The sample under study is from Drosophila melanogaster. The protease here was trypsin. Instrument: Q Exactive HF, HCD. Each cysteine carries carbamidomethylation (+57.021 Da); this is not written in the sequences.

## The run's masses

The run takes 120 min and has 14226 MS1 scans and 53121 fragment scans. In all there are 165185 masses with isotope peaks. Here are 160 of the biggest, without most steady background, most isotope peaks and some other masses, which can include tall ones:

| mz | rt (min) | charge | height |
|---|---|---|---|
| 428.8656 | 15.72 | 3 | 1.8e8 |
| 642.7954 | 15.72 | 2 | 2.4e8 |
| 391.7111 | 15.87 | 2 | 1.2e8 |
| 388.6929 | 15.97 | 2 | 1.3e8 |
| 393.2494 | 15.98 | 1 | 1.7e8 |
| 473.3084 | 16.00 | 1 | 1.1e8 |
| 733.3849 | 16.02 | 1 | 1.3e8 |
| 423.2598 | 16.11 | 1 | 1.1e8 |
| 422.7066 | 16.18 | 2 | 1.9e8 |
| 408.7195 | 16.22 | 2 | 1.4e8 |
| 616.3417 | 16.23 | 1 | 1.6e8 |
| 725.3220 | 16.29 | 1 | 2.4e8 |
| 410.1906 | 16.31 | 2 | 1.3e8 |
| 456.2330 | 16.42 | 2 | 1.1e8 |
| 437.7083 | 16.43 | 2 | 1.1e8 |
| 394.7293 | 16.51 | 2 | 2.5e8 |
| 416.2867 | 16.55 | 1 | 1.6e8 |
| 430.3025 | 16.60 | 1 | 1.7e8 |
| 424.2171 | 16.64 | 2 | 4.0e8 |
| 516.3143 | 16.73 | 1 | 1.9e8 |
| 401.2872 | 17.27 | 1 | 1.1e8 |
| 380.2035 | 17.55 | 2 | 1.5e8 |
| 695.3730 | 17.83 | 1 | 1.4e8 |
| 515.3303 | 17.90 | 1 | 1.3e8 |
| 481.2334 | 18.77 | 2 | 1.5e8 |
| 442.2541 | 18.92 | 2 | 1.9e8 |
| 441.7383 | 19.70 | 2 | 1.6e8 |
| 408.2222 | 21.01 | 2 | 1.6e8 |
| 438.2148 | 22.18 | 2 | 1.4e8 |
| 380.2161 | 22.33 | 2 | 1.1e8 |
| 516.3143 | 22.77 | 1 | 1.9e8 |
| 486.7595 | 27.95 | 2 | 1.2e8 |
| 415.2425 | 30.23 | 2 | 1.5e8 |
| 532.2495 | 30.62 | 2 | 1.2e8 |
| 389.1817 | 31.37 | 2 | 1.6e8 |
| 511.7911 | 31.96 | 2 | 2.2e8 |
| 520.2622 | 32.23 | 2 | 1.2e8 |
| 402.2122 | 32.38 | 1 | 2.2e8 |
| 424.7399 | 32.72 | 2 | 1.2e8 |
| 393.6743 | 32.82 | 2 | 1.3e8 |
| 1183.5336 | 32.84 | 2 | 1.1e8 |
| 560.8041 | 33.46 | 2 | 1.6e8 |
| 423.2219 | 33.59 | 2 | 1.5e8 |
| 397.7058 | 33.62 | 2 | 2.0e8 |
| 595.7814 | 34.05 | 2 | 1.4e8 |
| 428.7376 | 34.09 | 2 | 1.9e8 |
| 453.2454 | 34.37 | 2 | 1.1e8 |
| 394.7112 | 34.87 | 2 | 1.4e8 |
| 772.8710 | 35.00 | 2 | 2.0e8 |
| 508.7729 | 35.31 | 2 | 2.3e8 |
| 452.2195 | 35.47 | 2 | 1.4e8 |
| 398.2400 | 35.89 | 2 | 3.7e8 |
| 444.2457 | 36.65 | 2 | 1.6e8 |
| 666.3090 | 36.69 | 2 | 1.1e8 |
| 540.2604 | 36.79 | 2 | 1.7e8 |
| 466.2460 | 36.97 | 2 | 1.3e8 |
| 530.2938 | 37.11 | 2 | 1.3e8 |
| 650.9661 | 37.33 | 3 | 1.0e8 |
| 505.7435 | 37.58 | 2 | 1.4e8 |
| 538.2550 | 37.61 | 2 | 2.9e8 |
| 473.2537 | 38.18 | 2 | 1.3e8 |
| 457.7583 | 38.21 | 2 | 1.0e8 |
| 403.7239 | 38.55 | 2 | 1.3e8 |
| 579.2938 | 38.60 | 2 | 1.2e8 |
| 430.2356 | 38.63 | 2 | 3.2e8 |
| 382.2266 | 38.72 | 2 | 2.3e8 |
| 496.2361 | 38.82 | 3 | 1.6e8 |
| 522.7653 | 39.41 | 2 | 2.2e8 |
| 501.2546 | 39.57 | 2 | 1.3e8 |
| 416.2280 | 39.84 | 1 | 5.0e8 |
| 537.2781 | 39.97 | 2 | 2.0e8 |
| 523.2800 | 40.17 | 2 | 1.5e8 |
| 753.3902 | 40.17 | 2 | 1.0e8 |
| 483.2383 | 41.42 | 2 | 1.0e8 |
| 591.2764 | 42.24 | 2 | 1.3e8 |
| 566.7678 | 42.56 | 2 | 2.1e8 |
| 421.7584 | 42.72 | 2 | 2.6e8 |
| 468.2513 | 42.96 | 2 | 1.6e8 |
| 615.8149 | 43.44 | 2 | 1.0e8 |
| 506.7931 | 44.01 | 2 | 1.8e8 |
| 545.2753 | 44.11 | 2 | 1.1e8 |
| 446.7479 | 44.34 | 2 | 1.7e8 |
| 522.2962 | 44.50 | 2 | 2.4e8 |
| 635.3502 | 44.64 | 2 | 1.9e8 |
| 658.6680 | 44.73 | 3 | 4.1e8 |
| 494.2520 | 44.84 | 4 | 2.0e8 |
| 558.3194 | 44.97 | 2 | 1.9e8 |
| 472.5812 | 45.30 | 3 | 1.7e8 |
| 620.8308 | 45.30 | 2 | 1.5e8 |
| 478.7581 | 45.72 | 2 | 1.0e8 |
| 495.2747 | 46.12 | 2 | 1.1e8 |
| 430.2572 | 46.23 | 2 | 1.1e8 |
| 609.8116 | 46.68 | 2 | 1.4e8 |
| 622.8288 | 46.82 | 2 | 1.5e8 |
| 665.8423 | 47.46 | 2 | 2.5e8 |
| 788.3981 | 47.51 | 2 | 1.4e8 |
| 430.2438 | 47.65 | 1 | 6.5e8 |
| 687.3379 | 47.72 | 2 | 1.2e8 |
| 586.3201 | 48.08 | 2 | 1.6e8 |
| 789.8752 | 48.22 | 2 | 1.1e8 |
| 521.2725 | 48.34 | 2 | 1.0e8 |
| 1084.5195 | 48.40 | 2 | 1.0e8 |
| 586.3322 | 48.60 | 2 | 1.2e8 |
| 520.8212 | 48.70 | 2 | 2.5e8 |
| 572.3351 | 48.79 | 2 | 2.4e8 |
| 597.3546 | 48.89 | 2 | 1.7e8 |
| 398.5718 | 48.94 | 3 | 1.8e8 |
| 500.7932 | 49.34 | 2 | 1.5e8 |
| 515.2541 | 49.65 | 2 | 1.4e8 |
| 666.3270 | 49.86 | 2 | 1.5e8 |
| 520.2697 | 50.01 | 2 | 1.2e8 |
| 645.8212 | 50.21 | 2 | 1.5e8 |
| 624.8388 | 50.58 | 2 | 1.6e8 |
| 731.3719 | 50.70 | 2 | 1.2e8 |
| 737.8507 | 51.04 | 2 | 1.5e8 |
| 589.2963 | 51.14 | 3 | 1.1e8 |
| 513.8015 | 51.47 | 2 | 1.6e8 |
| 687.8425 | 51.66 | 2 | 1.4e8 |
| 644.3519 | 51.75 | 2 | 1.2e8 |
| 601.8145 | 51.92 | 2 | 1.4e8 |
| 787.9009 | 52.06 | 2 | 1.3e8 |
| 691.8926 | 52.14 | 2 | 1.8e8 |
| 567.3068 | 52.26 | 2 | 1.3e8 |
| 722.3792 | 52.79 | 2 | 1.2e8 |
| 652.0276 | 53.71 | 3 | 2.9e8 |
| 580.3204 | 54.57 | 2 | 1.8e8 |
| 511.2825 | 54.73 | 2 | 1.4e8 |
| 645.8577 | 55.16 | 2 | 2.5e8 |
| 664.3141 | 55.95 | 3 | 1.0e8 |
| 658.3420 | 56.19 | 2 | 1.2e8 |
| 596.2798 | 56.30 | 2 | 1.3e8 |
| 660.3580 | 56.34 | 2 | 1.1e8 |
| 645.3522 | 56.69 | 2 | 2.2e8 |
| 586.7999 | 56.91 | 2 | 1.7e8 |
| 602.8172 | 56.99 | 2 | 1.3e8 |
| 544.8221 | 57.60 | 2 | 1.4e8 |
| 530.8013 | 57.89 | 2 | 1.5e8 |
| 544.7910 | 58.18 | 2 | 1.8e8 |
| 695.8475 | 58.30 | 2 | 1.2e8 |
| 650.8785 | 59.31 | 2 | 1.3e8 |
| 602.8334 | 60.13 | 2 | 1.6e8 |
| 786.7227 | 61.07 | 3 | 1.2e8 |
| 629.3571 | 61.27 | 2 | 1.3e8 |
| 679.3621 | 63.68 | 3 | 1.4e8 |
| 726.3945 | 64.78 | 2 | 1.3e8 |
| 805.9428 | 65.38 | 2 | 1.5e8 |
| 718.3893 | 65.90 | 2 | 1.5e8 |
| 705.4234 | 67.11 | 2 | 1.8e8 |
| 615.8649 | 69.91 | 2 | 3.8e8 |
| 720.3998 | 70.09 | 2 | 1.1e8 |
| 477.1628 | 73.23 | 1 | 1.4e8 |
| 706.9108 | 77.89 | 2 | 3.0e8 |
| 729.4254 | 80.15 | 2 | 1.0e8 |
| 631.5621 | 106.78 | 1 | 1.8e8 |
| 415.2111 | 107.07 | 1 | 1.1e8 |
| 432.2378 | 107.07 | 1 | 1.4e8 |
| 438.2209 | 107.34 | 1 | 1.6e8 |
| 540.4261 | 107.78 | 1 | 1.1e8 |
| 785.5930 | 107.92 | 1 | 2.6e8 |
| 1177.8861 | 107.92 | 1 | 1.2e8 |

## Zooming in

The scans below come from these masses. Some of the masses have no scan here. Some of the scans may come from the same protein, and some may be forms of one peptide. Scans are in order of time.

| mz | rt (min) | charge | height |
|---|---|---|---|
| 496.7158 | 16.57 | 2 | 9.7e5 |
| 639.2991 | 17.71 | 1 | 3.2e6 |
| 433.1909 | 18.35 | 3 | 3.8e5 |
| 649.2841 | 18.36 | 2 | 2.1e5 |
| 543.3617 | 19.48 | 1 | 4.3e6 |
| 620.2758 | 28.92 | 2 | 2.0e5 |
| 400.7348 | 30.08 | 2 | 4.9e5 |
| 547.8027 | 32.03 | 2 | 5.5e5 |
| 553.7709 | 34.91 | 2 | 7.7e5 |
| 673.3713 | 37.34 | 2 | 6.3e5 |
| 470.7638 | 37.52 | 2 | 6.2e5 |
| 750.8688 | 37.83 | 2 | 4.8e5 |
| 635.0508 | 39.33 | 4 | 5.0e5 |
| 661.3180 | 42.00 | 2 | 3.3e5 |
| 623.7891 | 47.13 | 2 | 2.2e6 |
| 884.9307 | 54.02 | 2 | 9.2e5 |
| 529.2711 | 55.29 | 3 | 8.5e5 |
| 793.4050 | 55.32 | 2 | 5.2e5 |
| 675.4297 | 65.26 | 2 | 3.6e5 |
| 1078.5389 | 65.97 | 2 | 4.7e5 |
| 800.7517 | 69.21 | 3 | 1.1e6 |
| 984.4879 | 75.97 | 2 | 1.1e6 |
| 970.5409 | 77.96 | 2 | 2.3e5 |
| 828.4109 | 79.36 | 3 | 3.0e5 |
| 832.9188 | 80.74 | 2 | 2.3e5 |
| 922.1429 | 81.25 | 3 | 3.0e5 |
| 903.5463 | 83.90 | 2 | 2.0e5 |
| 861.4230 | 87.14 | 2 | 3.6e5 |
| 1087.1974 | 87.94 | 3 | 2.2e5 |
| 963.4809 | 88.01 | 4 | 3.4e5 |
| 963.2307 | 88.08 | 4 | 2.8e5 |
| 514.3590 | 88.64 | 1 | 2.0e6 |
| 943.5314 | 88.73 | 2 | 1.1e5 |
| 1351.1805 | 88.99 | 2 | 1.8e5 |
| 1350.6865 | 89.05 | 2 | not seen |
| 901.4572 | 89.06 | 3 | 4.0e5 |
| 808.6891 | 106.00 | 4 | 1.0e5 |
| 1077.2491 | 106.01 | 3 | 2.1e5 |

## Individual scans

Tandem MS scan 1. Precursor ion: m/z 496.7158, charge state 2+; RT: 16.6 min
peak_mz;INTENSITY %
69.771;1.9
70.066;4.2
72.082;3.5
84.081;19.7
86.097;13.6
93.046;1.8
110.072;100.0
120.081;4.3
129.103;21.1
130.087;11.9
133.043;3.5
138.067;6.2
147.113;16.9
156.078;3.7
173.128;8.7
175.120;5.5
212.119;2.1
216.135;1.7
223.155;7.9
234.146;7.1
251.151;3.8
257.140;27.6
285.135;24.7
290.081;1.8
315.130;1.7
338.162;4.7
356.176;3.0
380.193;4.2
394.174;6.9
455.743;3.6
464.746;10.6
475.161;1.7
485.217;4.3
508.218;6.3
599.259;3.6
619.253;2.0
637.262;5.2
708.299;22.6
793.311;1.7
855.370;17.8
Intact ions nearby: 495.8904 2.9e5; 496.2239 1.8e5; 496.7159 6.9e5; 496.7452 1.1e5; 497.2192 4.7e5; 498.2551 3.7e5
Suggested sequence: HFAENCSK
Match confidence: confident
From: Short stop, isoform H (shot, A1Z9J3)
Labelled peaks:
110.072: imm. H
257.140: a2
285.135: b2
708.299: y6
129.103: y1-H2O
84.081: imm. K-NH3
855.370: y7
147.113: y1
130.087: y1-NH3
234.146: y2
394.174: y3
508.218: y4
637.262: y5
338.162: b3-H2O
120.081: imm. F
485.217: b4
599.259: b5
133.043: imm. C(cam)
356.176: b3
619.253: y5-H2O
216.135: y2-H2O
315.130: int(AEN)
475.161: int(AENC)

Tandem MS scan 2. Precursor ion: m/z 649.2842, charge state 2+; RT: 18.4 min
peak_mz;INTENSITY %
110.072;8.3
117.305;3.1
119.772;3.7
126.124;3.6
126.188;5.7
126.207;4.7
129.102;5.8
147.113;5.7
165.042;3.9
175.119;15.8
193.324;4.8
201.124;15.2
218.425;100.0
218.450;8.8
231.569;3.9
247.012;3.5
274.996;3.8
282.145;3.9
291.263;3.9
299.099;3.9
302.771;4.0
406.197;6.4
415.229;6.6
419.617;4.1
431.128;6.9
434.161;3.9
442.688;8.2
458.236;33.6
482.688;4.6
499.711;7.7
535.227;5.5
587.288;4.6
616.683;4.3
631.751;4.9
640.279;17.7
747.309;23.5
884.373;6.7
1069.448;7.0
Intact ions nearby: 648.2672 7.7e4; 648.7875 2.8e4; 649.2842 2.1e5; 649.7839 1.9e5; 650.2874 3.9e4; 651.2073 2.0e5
Suggested sequence: EVANHCEPGER
Match confidence: confident
From: Short stop, isoform H (shot, A1Z9J3)
Labelled peaks:
458.236: y4
747.309: y6
640.279: precursor-H2O++
175.119: y1
201.124: a2
110.072: imm. H
442.688: y7++
499.711: y8++
1069.448: y9
884.373: y7
535.227: y9++
282.145: b3-H2O

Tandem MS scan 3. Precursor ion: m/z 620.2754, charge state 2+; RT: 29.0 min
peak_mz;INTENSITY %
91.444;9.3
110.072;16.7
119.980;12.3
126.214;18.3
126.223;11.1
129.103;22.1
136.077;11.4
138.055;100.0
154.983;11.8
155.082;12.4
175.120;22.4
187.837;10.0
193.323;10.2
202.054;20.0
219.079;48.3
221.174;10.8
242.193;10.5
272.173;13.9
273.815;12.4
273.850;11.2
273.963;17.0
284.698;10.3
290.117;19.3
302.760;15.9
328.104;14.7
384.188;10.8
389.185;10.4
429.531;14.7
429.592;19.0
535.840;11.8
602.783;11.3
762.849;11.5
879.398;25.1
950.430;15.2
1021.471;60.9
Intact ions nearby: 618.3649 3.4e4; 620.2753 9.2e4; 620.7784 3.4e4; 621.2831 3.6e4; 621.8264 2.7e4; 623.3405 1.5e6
Suggested sequence: AM[Oxidation]AASYNNPER
Match confidence: fairly confident
From: UV excision repair protein RAD23 (Rad23, Q9XZE0)
Labelled peaks:
1021.471: y9
219.079: b2
879.398: y7
175.120: y1
290.117: b3
950.430: y8
155.082: b2-CH4SO
136.077: imm. Y
384.188: y3-NH3

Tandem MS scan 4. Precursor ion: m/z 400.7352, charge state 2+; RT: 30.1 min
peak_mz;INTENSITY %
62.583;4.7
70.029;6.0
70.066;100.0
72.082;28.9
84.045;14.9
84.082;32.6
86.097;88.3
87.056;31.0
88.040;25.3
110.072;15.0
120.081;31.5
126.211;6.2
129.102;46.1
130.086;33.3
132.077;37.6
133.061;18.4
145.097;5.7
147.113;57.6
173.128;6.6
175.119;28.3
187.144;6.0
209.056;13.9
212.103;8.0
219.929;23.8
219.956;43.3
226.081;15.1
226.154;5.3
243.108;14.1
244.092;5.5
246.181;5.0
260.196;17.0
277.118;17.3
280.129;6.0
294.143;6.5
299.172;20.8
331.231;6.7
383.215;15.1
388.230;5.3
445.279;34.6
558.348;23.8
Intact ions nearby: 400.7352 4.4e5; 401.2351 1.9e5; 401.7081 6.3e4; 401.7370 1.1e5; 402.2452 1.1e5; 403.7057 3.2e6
Suggested sequence: NQINALK
Match confidence: confident
From: Short stop, isoform H (shot, A1Z9J3)
Labelled peaks:
86.097: imm. L/I
147.113: y1
129.102: y1-H2O
445.279: y4
130.086: y1-NH3
84.082: imm. K-NH3
87.056: a1
299.172: int(INA)
260.196: y2
226.081: b2-NH3
84.045: imm. Q-NH3
243.108: b2
331.231: y3

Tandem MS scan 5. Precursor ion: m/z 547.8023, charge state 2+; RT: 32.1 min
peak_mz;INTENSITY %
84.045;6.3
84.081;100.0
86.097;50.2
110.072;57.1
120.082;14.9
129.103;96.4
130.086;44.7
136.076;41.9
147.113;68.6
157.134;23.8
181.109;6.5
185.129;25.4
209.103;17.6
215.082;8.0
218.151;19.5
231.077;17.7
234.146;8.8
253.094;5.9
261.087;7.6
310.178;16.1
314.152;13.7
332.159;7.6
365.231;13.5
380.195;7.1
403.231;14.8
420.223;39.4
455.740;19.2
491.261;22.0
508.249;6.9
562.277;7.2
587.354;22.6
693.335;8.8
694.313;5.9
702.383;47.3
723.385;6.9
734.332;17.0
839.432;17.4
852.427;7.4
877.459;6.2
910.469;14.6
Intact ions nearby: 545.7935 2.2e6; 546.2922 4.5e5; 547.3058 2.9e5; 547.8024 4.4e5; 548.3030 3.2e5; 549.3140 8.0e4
Suggested sequence: LAAHDALGGAAK
Match confidence: confident
From: Short stop, isoform H (shot, A1Z9J3)
Labelled peaks:
84.081: imm. K-NH3
129.103: y1-H2O
147.113: y1
110.072: imm. H
86.097: imm. L/I
702.383: y8
130.086: y1-NH3
420.223: y9++
185.129: b2
157.134: a2
587.354: y7
491.261: y11++
218.151: y2
455.740: y10++
209.103: int(AH)
839.432: y9
403.231: y5
910.469: y10
508.249: b5
181.109: int(AH-CO)
877.459: b10
253.094: int(HD)

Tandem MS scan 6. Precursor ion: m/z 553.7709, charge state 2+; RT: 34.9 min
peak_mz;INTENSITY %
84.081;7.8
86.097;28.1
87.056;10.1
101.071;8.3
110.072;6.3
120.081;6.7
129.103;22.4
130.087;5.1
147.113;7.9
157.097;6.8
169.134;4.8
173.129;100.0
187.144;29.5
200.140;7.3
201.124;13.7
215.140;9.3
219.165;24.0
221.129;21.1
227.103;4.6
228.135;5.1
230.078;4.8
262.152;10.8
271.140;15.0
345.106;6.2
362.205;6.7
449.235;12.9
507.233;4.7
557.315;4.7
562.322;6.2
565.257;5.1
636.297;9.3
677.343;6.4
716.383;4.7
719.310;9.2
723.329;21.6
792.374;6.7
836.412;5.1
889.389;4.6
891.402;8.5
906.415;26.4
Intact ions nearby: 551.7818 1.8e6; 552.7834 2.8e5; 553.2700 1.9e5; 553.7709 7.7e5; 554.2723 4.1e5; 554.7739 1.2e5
Suggested sequence: SINDDISSQK
Match confidence: confident
From: Short stop, isoform H (shot, A1Z9J3)
Labelled peaks:
173.129: a2
86.097: imm. L/I
906.415: y8
129.103: y1-H2O
201.124: b2
449.235: y4
87.056: imm. N
101.071: imm. Q
147.113: y1
84.081: imm. K-NH3
200.140: int(IN-CO)
792.374: y7
362.205: y3
677.343: y6
345.106: int(NDD)
562.322: y5
228.135: int(IN)
130.087: y1-NH3
230.078: int(ND)
889.389: y8-NH3

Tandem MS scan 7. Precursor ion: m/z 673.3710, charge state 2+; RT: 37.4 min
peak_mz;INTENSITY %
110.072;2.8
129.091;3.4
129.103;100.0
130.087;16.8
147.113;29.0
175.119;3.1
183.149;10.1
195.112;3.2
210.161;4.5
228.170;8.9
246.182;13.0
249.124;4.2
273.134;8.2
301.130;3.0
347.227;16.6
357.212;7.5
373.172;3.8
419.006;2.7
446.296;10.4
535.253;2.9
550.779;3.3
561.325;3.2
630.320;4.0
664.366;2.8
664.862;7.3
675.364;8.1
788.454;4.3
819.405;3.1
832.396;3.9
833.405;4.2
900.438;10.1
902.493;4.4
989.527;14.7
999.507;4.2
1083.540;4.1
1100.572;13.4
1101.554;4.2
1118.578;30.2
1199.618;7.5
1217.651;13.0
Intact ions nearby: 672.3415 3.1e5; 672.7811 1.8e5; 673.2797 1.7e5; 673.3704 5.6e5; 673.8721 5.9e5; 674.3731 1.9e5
Suggested sequence: KVESNLNDVTVK
Match confidence: confident
From: Short stop, isoform H (shot, A1Z9J3)
Labelled peaks:
129.103: y1-H2O
1118.578: y10
147.113: y1
130.087: y1-NH3
347.227: y3
989.527: y9
1100.572: b10
246.182: y2
1217.651: y11
446.296: y4
900.438: b8
228.170: b2
675.364: y6
357.212: b3
1199.618: b11
664.862: precursor-NH3++
210.161: b2-H2O
902.493: y8
788.454: y7
999.507: b9
1101.554: y10-NH3
1083.540: b10-NH3
550.779: b10++
561.325: y5
664.366: precursor-H2O++

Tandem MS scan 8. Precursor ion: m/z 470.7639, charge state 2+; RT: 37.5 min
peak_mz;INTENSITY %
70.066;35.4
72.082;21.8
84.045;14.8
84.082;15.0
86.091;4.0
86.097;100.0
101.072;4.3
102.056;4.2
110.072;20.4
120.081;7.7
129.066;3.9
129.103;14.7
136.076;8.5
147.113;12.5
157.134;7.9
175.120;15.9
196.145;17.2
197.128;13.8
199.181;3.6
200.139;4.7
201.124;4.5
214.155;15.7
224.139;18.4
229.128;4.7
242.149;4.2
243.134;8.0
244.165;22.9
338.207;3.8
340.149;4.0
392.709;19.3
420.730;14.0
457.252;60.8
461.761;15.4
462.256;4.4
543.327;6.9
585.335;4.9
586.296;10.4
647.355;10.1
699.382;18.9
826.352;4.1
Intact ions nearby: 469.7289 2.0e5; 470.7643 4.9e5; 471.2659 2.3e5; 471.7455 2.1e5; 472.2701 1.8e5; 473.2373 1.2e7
Suggested sequence: QLLEPGAGR
Match confidence: confident
From: Short stop, isoform H (shot, A1Z9J3)
Labelled peaks:
86.097: imm. L/I
457.252: y5
70.066: imm. P
699.382: y7
224.139: b2-H2O
175.120: y1
214.155: a2
461.761: precursor-H2O++
84.045: imm. E-H2O
586.296: y6
243.134: int(LE)
229.128: y5++
462.256: precursor-NH3++
101.072: a1
102.056: imm. E
242.149: b2
129.066: int(GA)
338.207: b3-NH3

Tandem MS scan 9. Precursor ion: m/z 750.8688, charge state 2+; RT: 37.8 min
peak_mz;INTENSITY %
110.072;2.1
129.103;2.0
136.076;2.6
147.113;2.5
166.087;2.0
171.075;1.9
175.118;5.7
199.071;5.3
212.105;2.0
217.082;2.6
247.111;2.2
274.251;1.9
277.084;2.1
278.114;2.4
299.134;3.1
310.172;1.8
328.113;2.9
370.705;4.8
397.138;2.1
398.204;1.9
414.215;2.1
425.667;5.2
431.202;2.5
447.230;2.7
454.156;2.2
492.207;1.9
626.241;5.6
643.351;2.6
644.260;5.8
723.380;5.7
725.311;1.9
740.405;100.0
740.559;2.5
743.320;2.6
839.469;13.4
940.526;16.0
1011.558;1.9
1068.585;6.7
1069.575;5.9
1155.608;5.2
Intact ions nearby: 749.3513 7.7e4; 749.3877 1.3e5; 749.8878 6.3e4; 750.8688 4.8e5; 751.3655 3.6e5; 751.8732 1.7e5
Suggested sequence: ESESGATVPPVSNAR
Match confidence: confident
From: UV excision repair protein RAD23 (Rad23, Q9XZE0)
Labelled peaks:
740.405: y7
940.526: y9
839.469: y8
1068.585: y11
723.380: y7-NH3
175.118: y1
199.071: b2-H2O
1155.608: y12
370.705: y7++
328.113: b3-H2O
447.230: y4
217.082: b2
743.320: b8-H2O
643.351: y6
1011.558: y10
398.204: int(PVSN)

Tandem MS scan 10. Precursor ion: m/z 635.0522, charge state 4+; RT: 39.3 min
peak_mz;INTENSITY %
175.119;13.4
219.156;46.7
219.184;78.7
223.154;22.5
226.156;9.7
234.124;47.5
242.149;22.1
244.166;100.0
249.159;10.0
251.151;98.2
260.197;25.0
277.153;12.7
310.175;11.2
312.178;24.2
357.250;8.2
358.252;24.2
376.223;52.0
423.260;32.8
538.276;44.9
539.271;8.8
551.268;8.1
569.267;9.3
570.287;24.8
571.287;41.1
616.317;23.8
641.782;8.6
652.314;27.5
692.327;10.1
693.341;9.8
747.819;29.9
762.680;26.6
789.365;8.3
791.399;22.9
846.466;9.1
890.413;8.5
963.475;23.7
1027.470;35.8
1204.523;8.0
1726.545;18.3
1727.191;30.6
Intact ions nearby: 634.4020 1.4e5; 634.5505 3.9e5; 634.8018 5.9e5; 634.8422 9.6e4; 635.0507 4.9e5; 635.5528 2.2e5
Suggested sequence: LHPLTHDQVPDNYDTHNPEHR picked at isotope +2
Match confidence: fairly confident
From: Cyclin Y, isoform A (CycY, Q9VKF0)
Labelled peaks:
251.151: b2
538.276: y4
747.819: y12++
652.314: y5
312.178: y2
223.154: a2
175.119: y1
641.782: y10++
890.413: y7
789.365: y6

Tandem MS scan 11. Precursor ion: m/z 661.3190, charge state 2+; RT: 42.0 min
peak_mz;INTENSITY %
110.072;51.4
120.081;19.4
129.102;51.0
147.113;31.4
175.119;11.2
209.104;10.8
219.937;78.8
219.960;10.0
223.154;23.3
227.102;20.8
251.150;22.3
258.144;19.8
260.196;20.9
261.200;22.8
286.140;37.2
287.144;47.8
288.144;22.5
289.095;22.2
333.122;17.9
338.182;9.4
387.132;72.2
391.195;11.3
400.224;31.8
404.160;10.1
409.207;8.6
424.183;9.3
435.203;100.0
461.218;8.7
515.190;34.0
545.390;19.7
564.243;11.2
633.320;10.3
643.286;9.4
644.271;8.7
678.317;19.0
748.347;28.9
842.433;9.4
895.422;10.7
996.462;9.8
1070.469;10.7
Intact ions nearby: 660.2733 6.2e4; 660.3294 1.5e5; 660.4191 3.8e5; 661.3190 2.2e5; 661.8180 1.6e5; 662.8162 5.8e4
Suggested sequence: EPVTFDQAAESK
Match confidence: confident
From: Short stop, isoform H (shot, A1Z9J3)
Labelled peaks:
129.102: y1-H2O
147.113: y1
748.347: y7
227.102: b2
120.081: imm. F
1070.469: b10-H2O
895.422: y8
633.320: y6
996.462: y9
409.207: b4-H2O

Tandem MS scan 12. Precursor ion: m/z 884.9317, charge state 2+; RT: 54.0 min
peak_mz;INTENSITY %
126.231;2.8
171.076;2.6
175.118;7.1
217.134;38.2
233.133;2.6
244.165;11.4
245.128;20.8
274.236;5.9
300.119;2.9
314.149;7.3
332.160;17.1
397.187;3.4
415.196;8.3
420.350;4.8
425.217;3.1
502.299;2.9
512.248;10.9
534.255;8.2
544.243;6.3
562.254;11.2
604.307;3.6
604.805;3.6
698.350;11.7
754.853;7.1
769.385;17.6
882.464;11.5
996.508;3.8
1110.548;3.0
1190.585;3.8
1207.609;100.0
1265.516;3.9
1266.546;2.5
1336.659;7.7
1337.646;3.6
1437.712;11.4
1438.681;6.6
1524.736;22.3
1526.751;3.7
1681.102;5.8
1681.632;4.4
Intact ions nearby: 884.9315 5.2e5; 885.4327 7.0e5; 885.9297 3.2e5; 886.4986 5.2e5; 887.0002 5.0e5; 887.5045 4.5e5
Suggested sequence: PFSTEPNNLASVSSYR
Match confidence: confident
From: Large ribosomal subunit protein eL28 (RpL28, Q9VZS5)
Labelled peaks:
1207.609: y11
217.134: a2
1524.736: y14
245.128: b2
769.385: y7
332.160: b3
698.350: y6
882.464: y8
1437.712: y13
562.254: b5
512.248: y4
415.196: b4-H2O
534.255: a5
1336.659: y12
314.149: b3-H2O
175.118: y1
544.243: b5-H2O
1190.585: y11-NH3
996.508: y9
604.805: y11++ isotope
604.307: y11++
425.217: y3
1110.548: y10

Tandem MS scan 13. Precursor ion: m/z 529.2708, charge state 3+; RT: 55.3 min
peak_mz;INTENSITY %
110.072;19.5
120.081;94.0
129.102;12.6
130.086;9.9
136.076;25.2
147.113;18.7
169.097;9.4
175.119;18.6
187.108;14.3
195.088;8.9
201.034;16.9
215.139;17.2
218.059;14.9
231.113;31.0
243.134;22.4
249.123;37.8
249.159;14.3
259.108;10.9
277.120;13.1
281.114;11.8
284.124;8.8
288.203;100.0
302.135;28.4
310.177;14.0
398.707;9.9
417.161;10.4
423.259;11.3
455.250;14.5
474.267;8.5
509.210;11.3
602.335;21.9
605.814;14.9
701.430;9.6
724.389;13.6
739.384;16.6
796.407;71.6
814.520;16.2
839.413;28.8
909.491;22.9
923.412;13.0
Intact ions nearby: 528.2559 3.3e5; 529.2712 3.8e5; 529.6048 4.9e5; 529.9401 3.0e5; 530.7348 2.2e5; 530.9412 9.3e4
Suggested sequence: EFVSDVIGHQADLR
Match confidence: confident
From: Short stop, isoform H (shot, A1Z9J3)
Labelled peaks:
288.203: y2
120.081: imm. F
796.407: y7
249.123: a2
302.135: int(VSD)
909.491: y8
110.072: imm. H
175.119: y1
739.384: y6
605.814: y11++
455.250: y8++
187.108: int(VS)
277.120: b2
259.108: b2-H2O
398.707: y7++
169.097: int(VS-H2O)
195.088: int(GH)
284.124: int(VSD-H2O)
474.267: y4

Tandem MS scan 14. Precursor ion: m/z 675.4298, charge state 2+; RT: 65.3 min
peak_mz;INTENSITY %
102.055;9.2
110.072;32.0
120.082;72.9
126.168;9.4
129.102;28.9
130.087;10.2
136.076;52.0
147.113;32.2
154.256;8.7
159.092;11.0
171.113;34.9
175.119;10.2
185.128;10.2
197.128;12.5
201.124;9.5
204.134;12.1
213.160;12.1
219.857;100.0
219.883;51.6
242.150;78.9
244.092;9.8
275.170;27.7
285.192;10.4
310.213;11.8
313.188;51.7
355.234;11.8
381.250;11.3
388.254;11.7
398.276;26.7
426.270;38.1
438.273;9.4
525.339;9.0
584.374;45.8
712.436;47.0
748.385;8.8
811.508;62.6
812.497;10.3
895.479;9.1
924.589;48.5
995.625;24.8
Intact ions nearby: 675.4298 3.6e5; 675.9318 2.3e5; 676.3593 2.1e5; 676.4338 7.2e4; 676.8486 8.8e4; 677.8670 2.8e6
Suggested sequence: LGALAIVGAPVLAGK
Match confidence: confident
From: Short stop, isoform H (shot, A1Z9J3)
Labelled peaks:
242.150: b3
811.508: y9
313.188: int(GALA)
924.589: y10
712.436: y8
584.374: y6
426.270: b5
171.113: b2
147.113: y1
129.102: y1-H2O
275.170: y3
398.276: a5
995.625: y11
197.128: int(PV)
204.134: y2
213.160: int(IV)
355.234: b4
310.213: int(PVL)
388.254: y4
381.250: int(APVL)
130.087: y1-NH3
185.128: int(AL)
438.273: int(PVLAG)

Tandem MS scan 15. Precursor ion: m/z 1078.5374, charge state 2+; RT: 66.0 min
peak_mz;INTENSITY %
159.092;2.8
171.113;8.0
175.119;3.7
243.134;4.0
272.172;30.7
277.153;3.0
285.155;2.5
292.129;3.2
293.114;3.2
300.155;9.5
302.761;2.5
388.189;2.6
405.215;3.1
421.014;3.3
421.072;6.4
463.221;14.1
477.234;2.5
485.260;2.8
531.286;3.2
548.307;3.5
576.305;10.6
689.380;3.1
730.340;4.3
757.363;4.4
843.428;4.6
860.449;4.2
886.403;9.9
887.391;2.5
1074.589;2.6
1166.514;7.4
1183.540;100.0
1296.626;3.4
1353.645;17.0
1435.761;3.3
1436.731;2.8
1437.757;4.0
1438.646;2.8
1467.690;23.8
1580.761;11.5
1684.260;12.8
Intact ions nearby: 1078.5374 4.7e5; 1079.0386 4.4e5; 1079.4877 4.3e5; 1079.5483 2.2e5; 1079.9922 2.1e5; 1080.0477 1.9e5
Suggested sequence: AVEYLINGIPAEEGTFYNR
Match confidence: confident
From: UV excision repair protein RAD23 (Rad23, Q9XZE0)
Labelled peaks:
1183.540: y10
1467.690: y13
1353.645: y12
463.221: b4
1580.761: y14
576.305: b5
886.403: y7
300.155: b3
171.113: b2
1166.514: y10-NH3
843.428: b8-NH3
757.363: y6
860.449: b8
175.119: y1
548.307: a5
1296.626: y11
293.114: int(EY)
689.380: b6
277.153: int(YL)
285.155: int(ING)

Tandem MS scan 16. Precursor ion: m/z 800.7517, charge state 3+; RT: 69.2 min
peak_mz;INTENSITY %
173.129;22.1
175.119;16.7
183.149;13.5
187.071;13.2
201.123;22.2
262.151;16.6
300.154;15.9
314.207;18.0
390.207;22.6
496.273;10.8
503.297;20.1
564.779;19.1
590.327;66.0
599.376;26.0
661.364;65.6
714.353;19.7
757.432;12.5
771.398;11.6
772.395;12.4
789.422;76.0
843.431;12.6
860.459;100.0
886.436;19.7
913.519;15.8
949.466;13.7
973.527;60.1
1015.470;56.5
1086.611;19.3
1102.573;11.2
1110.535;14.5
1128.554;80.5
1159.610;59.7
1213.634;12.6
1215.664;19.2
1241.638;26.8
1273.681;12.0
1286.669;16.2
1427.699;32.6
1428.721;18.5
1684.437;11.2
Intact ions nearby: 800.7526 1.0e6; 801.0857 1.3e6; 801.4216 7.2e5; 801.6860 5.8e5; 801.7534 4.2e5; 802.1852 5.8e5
Suggested sequence: ETRPLSSDELIGELAQASLQSR
Match confidence: confident
From: UV excision repair protein RAD23 (Rad23, Q9XZE0)
Labelled peaks:
860.459: y8
1128.554: b10
789.422: y7
590.327: y5
661.364: y6
1159.610: y11
1015.470: b9
1427.699: b13
1241.638: b11
390.207: y3
201.123: int(LS)
173.129: int(LS-CO)
503.297: y4
714.353: b13++
886.436: b8
564.779: b10++
175.119: y1
262.151: y2
300.154: int(IGE)
1110.535: b10-H2O
187.071: int(GE)
843.431: y8-NH3
772.395: y7-NH3
771.398: b7
1102.573: y10

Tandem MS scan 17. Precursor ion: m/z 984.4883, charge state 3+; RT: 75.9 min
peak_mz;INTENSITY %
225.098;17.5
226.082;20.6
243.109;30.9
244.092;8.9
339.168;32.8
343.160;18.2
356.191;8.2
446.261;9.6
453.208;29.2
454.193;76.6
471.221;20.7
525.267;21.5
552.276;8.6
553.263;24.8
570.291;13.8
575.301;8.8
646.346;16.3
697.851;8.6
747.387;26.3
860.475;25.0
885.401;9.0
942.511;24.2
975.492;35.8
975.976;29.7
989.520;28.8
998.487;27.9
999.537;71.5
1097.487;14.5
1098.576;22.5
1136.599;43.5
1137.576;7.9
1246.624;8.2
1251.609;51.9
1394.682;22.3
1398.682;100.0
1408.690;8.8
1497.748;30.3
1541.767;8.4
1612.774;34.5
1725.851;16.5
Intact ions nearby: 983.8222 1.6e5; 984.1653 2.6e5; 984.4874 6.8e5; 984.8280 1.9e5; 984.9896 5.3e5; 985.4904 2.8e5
Suggested sequence: QIDTNPHFRDLQEHIEWCQNKLK picked at isotope +2
Match confidence: tentative
From: Short stop, isoform H (shot, A1Z9J3), if the peptide is right
Labelled peaks:
1612.774: y12
339.168: b3-H2O
1725.851: y13
1246.624: y19++

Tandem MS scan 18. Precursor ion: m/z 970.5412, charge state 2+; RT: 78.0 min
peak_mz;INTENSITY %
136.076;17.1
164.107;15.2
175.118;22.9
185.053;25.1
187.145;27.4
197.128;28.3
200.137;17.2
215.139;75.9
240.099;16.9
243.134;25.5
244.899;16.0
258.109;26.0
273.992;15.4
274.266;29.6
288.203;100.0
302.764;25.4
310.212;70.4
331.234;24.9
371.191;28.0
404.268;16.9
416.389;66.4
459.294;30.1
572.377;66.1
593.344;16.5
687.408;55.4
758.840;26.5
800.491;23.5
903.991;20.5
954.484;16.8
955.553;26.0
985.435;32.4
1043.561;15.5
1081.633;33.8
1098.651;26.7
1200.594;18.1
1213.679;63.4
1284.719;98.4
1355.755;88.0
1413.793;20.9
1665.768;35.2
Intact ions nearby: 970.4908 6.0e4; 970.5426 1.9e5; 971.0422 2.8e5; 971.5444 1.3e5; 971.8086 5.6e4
Suggested sequence: ITLEQAADQGLIDLQLAK
Match confidence: confident
From: Short stop, isoform H (shot, A1Z9J3)
Labelled peaks:
1284.719: y12
1355.755: y13
215.139: b2
310.212: b3-H2O
572.377: y5
1213.679: y11
687.408: y6
1081.633: y10-NH3
459.294: y4
197.128: b2-H2O
371.191: int(LEQ)
187.145: a2
1098.651: y10
258.109: int(EQ)
243.134: int(LE)
331.234: y3
800.491: y7
200.137: y2-H2O
240.099: int(EQ-H2O)

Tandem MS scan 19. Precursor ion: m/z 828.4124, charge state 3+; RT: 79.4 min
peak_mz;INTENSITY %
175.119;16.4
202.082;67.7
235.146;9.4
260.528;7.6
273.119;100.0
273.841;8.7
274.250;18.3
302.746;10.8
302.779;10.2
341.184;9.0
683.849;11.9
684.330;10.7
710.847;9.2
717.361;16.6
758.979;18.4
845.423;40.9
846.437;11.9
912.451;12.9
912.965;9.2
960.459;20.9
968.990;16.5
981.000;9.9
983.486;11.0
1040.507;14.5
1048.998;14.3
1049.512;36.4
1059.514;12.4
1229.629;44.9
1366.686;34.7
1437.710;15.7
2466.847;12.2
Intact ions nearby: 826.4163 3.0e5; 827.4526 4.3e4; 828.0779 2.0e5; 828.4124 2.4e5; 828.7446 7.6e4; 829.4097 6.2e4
Suggested sequence: SNALCLSDAIAHGLVDGAGWIADR picked at isotope +1
Match confidence: confident
From: Short stop, isoform H (shot, A1Z9J3)
Labelled peaks:
273.119: b3
202.082: b2
1229.629: y12
845.423: y8
1366.686: y13
960.459: y9
717.361: y6
968.990: y19++
175.119: y1
1437.710: y14
1040.507: y20-NH3++
1048.998: y20++
912.451: y18++
1059.514: y10
683.849: y13++
710.847: y14-NH3++

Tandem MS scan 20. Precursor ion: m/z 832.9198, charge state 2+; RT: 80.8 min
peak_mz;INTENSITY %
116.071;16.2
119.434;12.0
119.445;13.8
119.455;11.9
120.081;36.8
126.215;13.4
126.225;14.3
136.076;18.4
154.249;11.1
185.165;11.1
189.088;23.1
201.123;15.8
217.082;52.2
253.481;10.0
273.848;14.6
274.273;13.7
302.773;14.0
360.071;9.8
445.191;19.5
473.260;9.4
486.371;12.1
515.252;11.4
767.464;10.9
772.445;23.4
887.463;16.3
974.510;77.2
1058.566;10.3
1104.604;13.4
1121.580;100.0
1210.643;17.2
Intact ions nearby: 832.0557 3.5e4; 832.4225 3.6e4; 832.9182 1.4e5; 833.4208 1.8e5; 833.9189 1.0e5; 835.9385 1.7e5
Suggested sequence: SELDVFSDWLQVAR
Match confidence: fairly confident
From: Short stop, isoform H (shot, A1Z9J3)
Labelled peaks:
1121.580: y9
974.510: y8
217.082: b2
120.081: imm. F
772.445: y6
189.088: a2
445.191: b4
887.463: y7

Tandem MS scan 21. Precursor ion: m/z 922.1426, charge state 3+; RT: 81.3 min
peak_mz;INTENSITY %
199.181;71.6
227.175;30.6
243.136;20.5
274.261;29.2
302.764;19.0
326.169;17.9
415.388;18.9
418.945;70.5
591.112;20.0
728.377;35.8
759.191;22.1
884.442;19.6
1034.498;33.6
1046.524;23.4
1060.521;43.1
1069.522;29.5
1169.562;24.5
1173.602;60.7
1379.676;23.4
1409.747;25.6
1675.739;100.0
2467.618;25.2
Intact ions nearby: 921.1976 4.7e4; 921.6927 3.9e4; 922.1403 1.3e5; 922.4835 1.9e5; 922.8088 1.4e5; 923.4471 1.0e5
Suggested sequence: LLEASLAGLEDNEHVISELENELAR
Match confidence: fairly confident
From: Short stop, isoform H (shot, A1Z9J3)
Labelled peaks:
199.181: a2
1173.602: y10
1060.521: y9
227.175: b2
1069.522: y19++
1409.747: y12
1169.562: y21++
884.442: y15++

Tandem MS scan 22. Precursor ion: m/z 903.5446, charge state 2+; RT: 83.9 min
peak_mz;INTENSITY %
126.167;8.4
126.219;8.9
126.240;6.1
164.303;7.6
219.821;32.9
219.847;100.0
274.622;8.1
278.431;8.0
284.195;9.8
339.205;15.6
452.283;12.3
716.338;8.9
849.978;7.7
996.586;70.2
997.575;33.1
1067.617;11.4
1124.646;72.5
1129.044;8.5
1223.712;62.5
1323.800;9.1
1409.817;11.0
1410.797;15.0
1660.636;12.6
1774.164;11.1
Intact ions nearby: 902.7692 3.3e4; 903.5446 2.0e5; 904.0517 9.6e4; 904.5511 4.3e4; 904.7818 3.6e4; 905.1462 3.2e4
Suggested sequence: LGLLSVVGAPLVAAEGALR
Match confidence: fairly confident
From: Short stop, isoform H (shot, A1Z9J3)
Labelled peaks:
1124.646: y12
996.586: y10
1223.712: y13
339.205: int(GAPL)
1067.617: y11
1409.817: y15
284.195: b3

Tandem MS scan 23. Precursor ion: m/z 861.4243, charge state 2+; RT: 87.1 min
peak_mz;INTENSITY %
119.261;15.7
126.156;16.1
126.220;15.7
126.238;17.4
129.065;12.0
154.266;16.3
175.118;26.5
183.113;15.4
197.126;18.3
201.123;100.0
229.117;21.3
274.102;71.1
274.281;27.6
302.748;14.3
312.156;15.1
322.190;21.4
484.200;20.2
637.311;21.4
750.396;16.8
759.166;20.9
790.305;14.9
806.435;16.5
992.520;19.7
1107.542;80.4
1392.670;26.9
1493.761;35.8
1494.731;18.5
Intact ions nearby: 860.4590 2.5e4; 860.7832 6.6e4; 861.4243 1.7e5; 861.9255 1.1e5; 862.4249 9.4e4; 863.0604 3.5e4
Suggested sequence: EVTGDIDELLEWFR
Match confidence: confident
From: Short stop, isoform H (shot, A1Z9J3)
Labelled peaks:
201.123: a2
1107.542: y8
274.102: int(TGD)
1392.670: y11
175.118: y1
637.311: y4
322.190: y2
229.117: b2
484.200: b5-H2O
992.520: y7
750.396: y5
312.156: b3-H2O

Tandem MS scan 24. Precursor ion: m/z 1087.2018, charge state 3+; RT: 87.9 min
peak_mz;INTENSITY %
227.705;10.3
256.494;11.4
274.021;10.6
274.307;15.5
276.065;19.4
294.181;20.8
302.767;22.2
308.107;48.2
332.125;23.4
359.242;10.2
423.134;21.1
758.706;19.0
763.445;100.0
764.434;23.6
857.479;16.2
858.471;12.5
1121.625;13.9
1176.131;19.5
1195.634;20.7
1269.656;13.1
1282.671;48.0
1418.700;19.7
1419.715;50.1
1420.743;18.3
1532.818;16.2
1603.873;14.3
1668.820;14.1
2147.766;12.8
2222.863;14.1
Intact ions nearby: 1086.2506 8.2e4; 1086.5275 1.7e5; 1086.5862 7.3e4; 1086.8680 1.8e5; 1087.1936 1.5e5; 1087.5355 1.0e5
Suggested sequence: FCDPTTGEYLDLIEAIHSGFIDPATTVFK picked at isotope +2
Match confidence: fairly confident
From: Short stop, isoform H (shot, A1Z9J3)
Labelled peaks:
763.445: y7
1419.715: y13
308.107: b2
1282.671: y12
423.134: b3
294.181: y2
1195.634: y11
276.065: int(CD)
1532.818: y14
1603.873: y15

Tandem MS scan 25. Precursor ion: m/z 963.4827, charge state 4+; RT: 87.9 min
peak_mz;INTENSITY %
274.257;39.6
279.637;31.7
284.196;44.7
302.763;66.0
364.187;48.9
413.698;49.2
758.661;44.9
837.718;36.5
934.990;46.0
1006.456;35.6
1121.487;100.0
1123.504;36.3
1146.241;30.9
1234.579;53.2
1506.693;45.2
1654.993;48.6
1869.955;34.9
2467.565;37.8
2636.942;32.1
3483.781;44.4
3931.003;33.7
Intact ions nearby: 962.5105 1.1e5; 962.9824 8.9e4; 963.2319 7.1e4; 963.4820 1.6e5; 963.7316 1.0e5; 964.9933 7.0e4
Suggested sequence: LGILEQALPLSEHFADSHQGLTAWLDDMEQQISR picked at isotope +2
Match confidence: tentative
From: Short stop, isoform H (shot, A1Z9J3), if the peptide is right
Labelled peaks:
1121.487: y9
1234.579: y10
284.196: b3
1006.456: y8

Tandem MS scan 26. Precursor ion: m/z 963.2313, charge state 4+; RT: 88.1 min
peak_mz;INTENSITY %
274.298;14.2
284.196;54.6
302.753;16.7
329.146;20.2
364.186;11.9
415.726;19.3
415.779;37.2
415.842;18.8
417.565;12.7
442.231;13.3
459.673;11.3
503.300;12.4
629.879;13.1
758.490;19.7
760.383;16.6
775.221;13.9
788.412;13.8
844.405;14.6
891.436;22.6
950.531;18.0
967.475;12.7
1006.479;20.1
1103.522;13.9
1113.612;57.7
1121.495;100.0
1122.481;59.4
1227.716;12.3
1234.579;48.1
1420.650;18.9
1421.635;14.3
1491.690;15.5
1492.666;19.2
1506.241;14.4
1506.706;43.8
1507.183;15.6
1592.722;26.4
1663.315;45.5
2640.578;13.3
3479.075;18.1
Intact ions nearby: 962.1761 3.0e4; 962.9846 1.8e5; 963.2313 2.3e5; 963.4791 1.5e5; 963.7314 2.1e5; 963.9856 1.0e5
Suggested sequence: LGILEQALPLSEHFADSHQGLTAWLDDMEQQISR picked at isotope +1
Match confidence: fairly confident
From: Short stop, isoform H (shot, A1Z9J3)
Labelled peaks:
1121.495: y9
284.196: b3
1234.579: y10
1592.722: y13
891.436: y7
329.146: int(EQA)
1006.479: y8
1420.650: y11
760.383: y6
1491.690: y12
844.405: y14-H2O++
442.231: int(LEQA)
503.300: y4

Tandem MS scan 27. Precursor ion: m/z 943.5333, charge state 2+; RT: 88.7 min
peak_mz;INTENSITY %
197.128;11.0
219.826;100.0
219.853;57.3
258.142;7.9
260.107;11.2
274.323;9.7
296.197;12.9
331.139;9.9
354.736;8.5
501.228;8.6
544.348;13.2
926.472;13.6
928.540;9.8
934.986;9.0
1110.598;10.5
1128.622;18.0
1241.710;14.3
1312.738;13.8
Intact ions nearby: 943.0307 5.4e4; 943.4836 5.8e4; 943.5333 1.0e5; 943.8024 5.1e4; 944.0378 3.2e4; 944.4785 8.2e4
Suggested sequence: LSIMQAIEAGVLDGNLLK picked at isotope +1
Match confidence: fairly confident
From: Short stop, isoform H (shot, A1Z9J3)
Labelled peaks:
1128.622: y11
1241.710: y12
1312.738: y13
544.348: y5
296.197: b3-H2O
1110.598: y11-H2O
928.540: y9

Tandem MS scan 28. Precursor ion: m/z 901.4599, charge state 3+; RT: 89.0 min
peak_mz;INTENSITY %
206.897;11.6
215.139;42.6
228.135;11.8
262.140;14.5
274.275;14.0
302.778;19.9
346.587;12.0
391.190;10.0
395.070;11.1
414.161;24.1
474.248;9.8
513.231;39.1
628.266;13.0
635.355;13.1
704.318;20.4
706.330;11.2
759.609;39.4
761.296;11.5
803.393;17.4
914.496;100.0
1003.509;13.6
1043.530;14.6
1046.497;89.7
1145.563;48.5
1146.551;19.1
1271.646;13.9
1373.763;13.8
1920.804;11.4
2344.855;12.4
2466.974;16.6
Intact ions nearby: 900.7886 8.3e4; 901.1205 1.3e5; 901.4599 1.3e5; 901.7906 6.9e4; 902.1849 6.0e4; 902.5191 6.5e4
Suggested sequence: TLVQSQGVQDALDSLVGWVNQAEDK picked at isotope +2
Match confidence: fairly confident
From: Short stop, isoform H (shot, A1Z9J3)
Labelled peaks:
1046.497: y9
1145.563: y10
215.139: b2
704.318: y6
803.393: y7
262.140: y2

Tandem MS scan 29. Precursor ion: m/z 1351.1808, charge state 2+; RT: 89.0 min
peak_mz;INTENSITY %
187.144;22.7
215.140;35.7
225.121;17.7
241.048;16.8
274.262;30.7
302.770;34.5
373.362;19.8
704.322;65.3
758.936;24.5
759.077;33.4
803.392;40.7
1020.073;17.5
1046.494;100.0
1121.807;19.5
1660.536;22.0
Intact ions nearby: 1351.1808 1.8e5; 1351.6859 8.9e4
Suggested sequence: TLVQSQGVQDALDSLVGWVNQAEDK picked at isotope +1
Match confidence: tentative
From: Short stop, isoform H (shot, A1Z9J3), if the peptide is right
Labelled peaks:
1046.494: y9
704.322: y6
803.392: y7
215.140: b2
187.144: a2

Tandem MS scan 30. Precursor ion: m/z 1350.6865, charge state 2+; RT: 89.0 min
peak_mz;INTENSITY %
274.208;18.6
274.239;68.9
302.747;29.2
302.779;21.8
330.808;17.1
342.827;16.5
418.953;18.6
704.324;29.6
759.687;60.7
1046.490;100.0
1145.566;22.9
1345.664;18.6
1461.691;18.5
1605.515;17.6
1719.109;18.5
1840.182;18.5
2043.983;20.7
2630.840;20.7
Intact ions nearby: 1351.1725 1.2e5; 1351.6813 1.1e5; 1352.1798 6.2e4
Suggested sequence: TLVQSQGVQDALDSLVGWVNQAEDK
Match confidence: tentative
From: Short stop, isoform H (shot, A1Z9J3), if the peptide is right
Labelled peaks:
1046.490: y9
704.324: y6
1145.566: y10
2043.983: y19
1345.664: y12

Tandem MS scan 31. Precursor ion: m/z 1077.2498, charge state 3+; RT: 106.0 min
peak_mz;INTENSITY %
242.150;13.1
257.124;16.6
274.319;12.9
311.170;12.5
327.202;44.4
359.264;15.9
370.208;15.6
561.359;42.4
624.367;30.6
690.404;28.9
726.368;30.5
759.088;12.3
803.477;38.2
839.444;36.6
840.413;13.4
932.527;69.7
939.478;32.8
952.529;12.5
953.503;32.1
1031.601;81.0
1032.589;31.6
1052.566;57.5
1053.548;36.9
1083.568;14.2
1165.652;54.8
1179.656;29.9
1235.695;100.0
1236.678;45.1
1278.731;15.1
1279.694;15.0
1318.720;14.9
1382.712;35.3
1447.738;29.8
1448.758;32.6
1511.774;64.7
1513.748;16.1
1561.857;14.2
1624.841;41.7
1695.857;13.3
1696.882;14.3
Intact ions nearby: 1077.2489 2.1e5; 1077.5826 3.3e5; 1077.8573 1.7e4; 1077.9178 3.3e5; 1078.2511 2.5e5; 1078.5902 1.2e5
Suggested sequence: VLNPVTGEEILLQQAIEM[Oxidation]GFVELETTLVK
Match confidence: confident
From: Short stop, isoform H (shot, A1Z9J3)
Labelled peaks:
1235.695: y11
1031.601: y9
932.527: y8
1511.774: y13
1052.566: b10
1165.652: b11
327.202: b3
561.359: y5
1624.841: y14
803.477: y7
839.444: y15-H2O++
1382.712: y12
939.478: b9
624.367: b6
690.404: y6
257.124: int(QQ)
359.264: y3
370.208: int(LQQ)
1278.731: b12
1318.720: y12-CH4SO
1695.857: y15
242.150: int(LQ)
311.170: int(NPV)

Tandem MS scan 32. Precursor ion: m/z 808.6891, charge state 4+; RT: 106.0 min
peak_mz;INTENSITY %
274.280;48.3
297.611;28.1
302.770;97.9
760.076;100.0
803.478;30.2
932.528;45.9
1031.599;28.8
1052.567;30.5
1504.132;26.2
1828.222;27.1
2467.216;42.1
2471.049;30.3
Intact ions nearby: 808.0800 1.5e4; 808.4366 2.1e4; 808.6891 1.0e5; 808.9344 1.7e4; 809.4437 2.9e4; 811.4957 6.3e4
Suggested sequence: VLNPVTGEEILLQQAIEM[Oxidation]GFVELETTLVK picked at isotope +2
Match confidence: tentative
From: Short stop, isoform H (shot, A1Z9J3), if the peptide is right
Labelled peaks:
932.528: y8
1052.567: b10
803.478: y7
1031.599: y9

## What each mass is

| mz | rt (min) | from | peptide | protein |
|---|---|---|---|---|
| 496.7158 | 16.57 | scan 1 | HFAENCSK | shot |
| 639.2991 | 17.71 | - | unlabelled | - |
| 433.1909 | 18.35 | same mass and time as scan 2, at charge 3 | EVANHCEPGER | shot |
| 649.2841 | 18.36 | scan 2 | EVANHCEPGER | shot |
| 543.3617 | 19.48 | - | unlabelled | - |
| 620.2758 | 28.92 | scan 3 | AM[Oxidation]AASYNNPER | Rad23 |
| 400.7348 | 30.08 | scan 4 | NQINALK | shot |
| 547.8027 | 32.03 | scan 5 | LAAHDALGGAAK | shot |
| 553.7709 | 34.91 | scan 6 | SINDDISSQK | shot |
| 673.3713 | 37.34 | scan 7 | KVESNLNDVTVK | shot |
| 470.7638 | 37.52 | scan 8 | QLLEPGAGR | shot |
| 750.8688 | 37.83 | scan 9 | ESESGATVPPVSNAR | Rad23 |
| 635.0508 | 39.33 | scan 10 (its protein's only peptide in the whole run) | LHPLTHDQVPDNYDTHNPEHR picked at isotope +2 | CycY (rests on one peptide) |
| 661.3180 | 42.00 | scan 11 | EPVTFDQAAESK | shot |
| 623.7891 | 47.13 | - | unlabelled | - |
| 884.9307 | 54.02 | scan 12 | PFSTEPNNLASVSSYR | RpL28 |
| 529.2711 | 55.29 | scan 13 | EFVSDVIGHQADLR | shot |
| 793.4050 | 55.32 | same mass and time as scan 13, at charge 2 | EFVSDVIGHQADLR | shot |
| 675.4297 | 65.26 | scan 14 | LGALAIVGAPVLAGK | shot |
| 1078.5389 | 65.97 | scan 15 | AVEYLINGIPAEEGTFYNR | Rad23 |
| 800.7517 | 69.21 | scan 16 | ETRPLSSDELIGELAQASLQSR | Rad23 |
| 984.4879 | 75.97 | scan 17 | QIDTNPHFRDLQEHIEWCQNKLK picked at isotope +2 (uncertain) | shot, if the peptide is right |
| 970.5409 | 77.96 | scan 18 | ITLEQAADQGLIDLQLAK | shot |
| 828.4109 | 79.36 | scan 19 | SNALCLSDAIAHGLVDGAGWIADR picked at isotope +1 | shot |
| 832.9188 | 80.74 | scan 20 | SELDVFSDWLQVAR | shot |
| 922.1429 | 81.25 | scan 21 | LLEASLAGLEDNEHVISELENELAR | shot |
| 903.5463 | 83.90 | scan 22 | LGLLSVVGAPLVAAEGALR | shot |
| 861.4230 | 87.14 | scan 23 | EVTGDIDELLEWFR | shot |
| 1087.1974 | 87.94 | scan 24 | FCDPTTGEYLDLIEAIHSGFIDPATTVFK picked at isotope +2 | shot |
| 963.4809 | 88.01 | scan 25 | LGILEQALPLSEHFADSHQGLTAWLDDMEQQISR picked at isotope +2 (uncertain) | shot, if the peptide is right |
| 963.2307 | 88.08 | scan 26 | LGILEQALPLSEHFADSHQGLTAWLDDMEQQISR picked at isotope +1 | shot |
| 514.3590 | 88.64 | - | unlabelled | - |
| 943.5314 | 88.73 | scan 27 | LSIMQAIEAGVLDGNLLK picked at isotope +1 | shot |
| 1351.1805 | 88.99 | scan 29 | TLVQSQGVQDALDSLVGWVNQAEDK picked at isotope +1 (uncertain) | shot, if the peptide is right |
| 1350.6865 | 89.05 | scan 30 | TLVQSQGVQDALDSLVGWVNQAEDK (uncertain) | shot, if the peptide is right |
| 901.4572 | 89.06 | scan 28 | TLVQSQGVQDALDSLVGWVNQAEDK picked at isotope +2 | shot |
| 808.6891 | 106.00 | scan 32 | VLNPVTGEEILLQQAIEM[Oxidation]GFVELETTLVK picked at isotope +2 (uncertain) | shot, if the peptide is right |
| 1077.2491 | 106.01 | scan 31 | VLNPVTGEEILLQQAIEM[Oxidation]GFVELETTLVK | shot |

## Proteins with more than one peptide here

- Scans 1, 2, 4, 5, 6, 7, 8, 11, 13, 14, 18, 19, 20, 21, 22, 23, 24, 26, 27, 28 and 31: 21 peptides of Short stop, isoform H (shot, A1Z9J3). These scans cover residues 1145-1169, 1535-1561, 1661-1684, 1785-1802, 2380-2398, 3459-3473, 3944-3972, 4529-4557, 4706-4717, 4981-4987, 5063-5076, 5101-5114, 5301-5325, 5383-5394, 6012-6019, 6245-6256, 6618-6628, 6982-6995, 7023-7032 and 7080-7113 of its 8805 residues. Scans 17, 25, 29, 30 and 32 may belong here too.
- Scans 3, 9, 15 and 16: 4 peptides of UV excision repair protein RAD23 (Rad23, Q9XZE0). These scans cover residues 127-148, 179-208 and 300-314 of its 414 residues.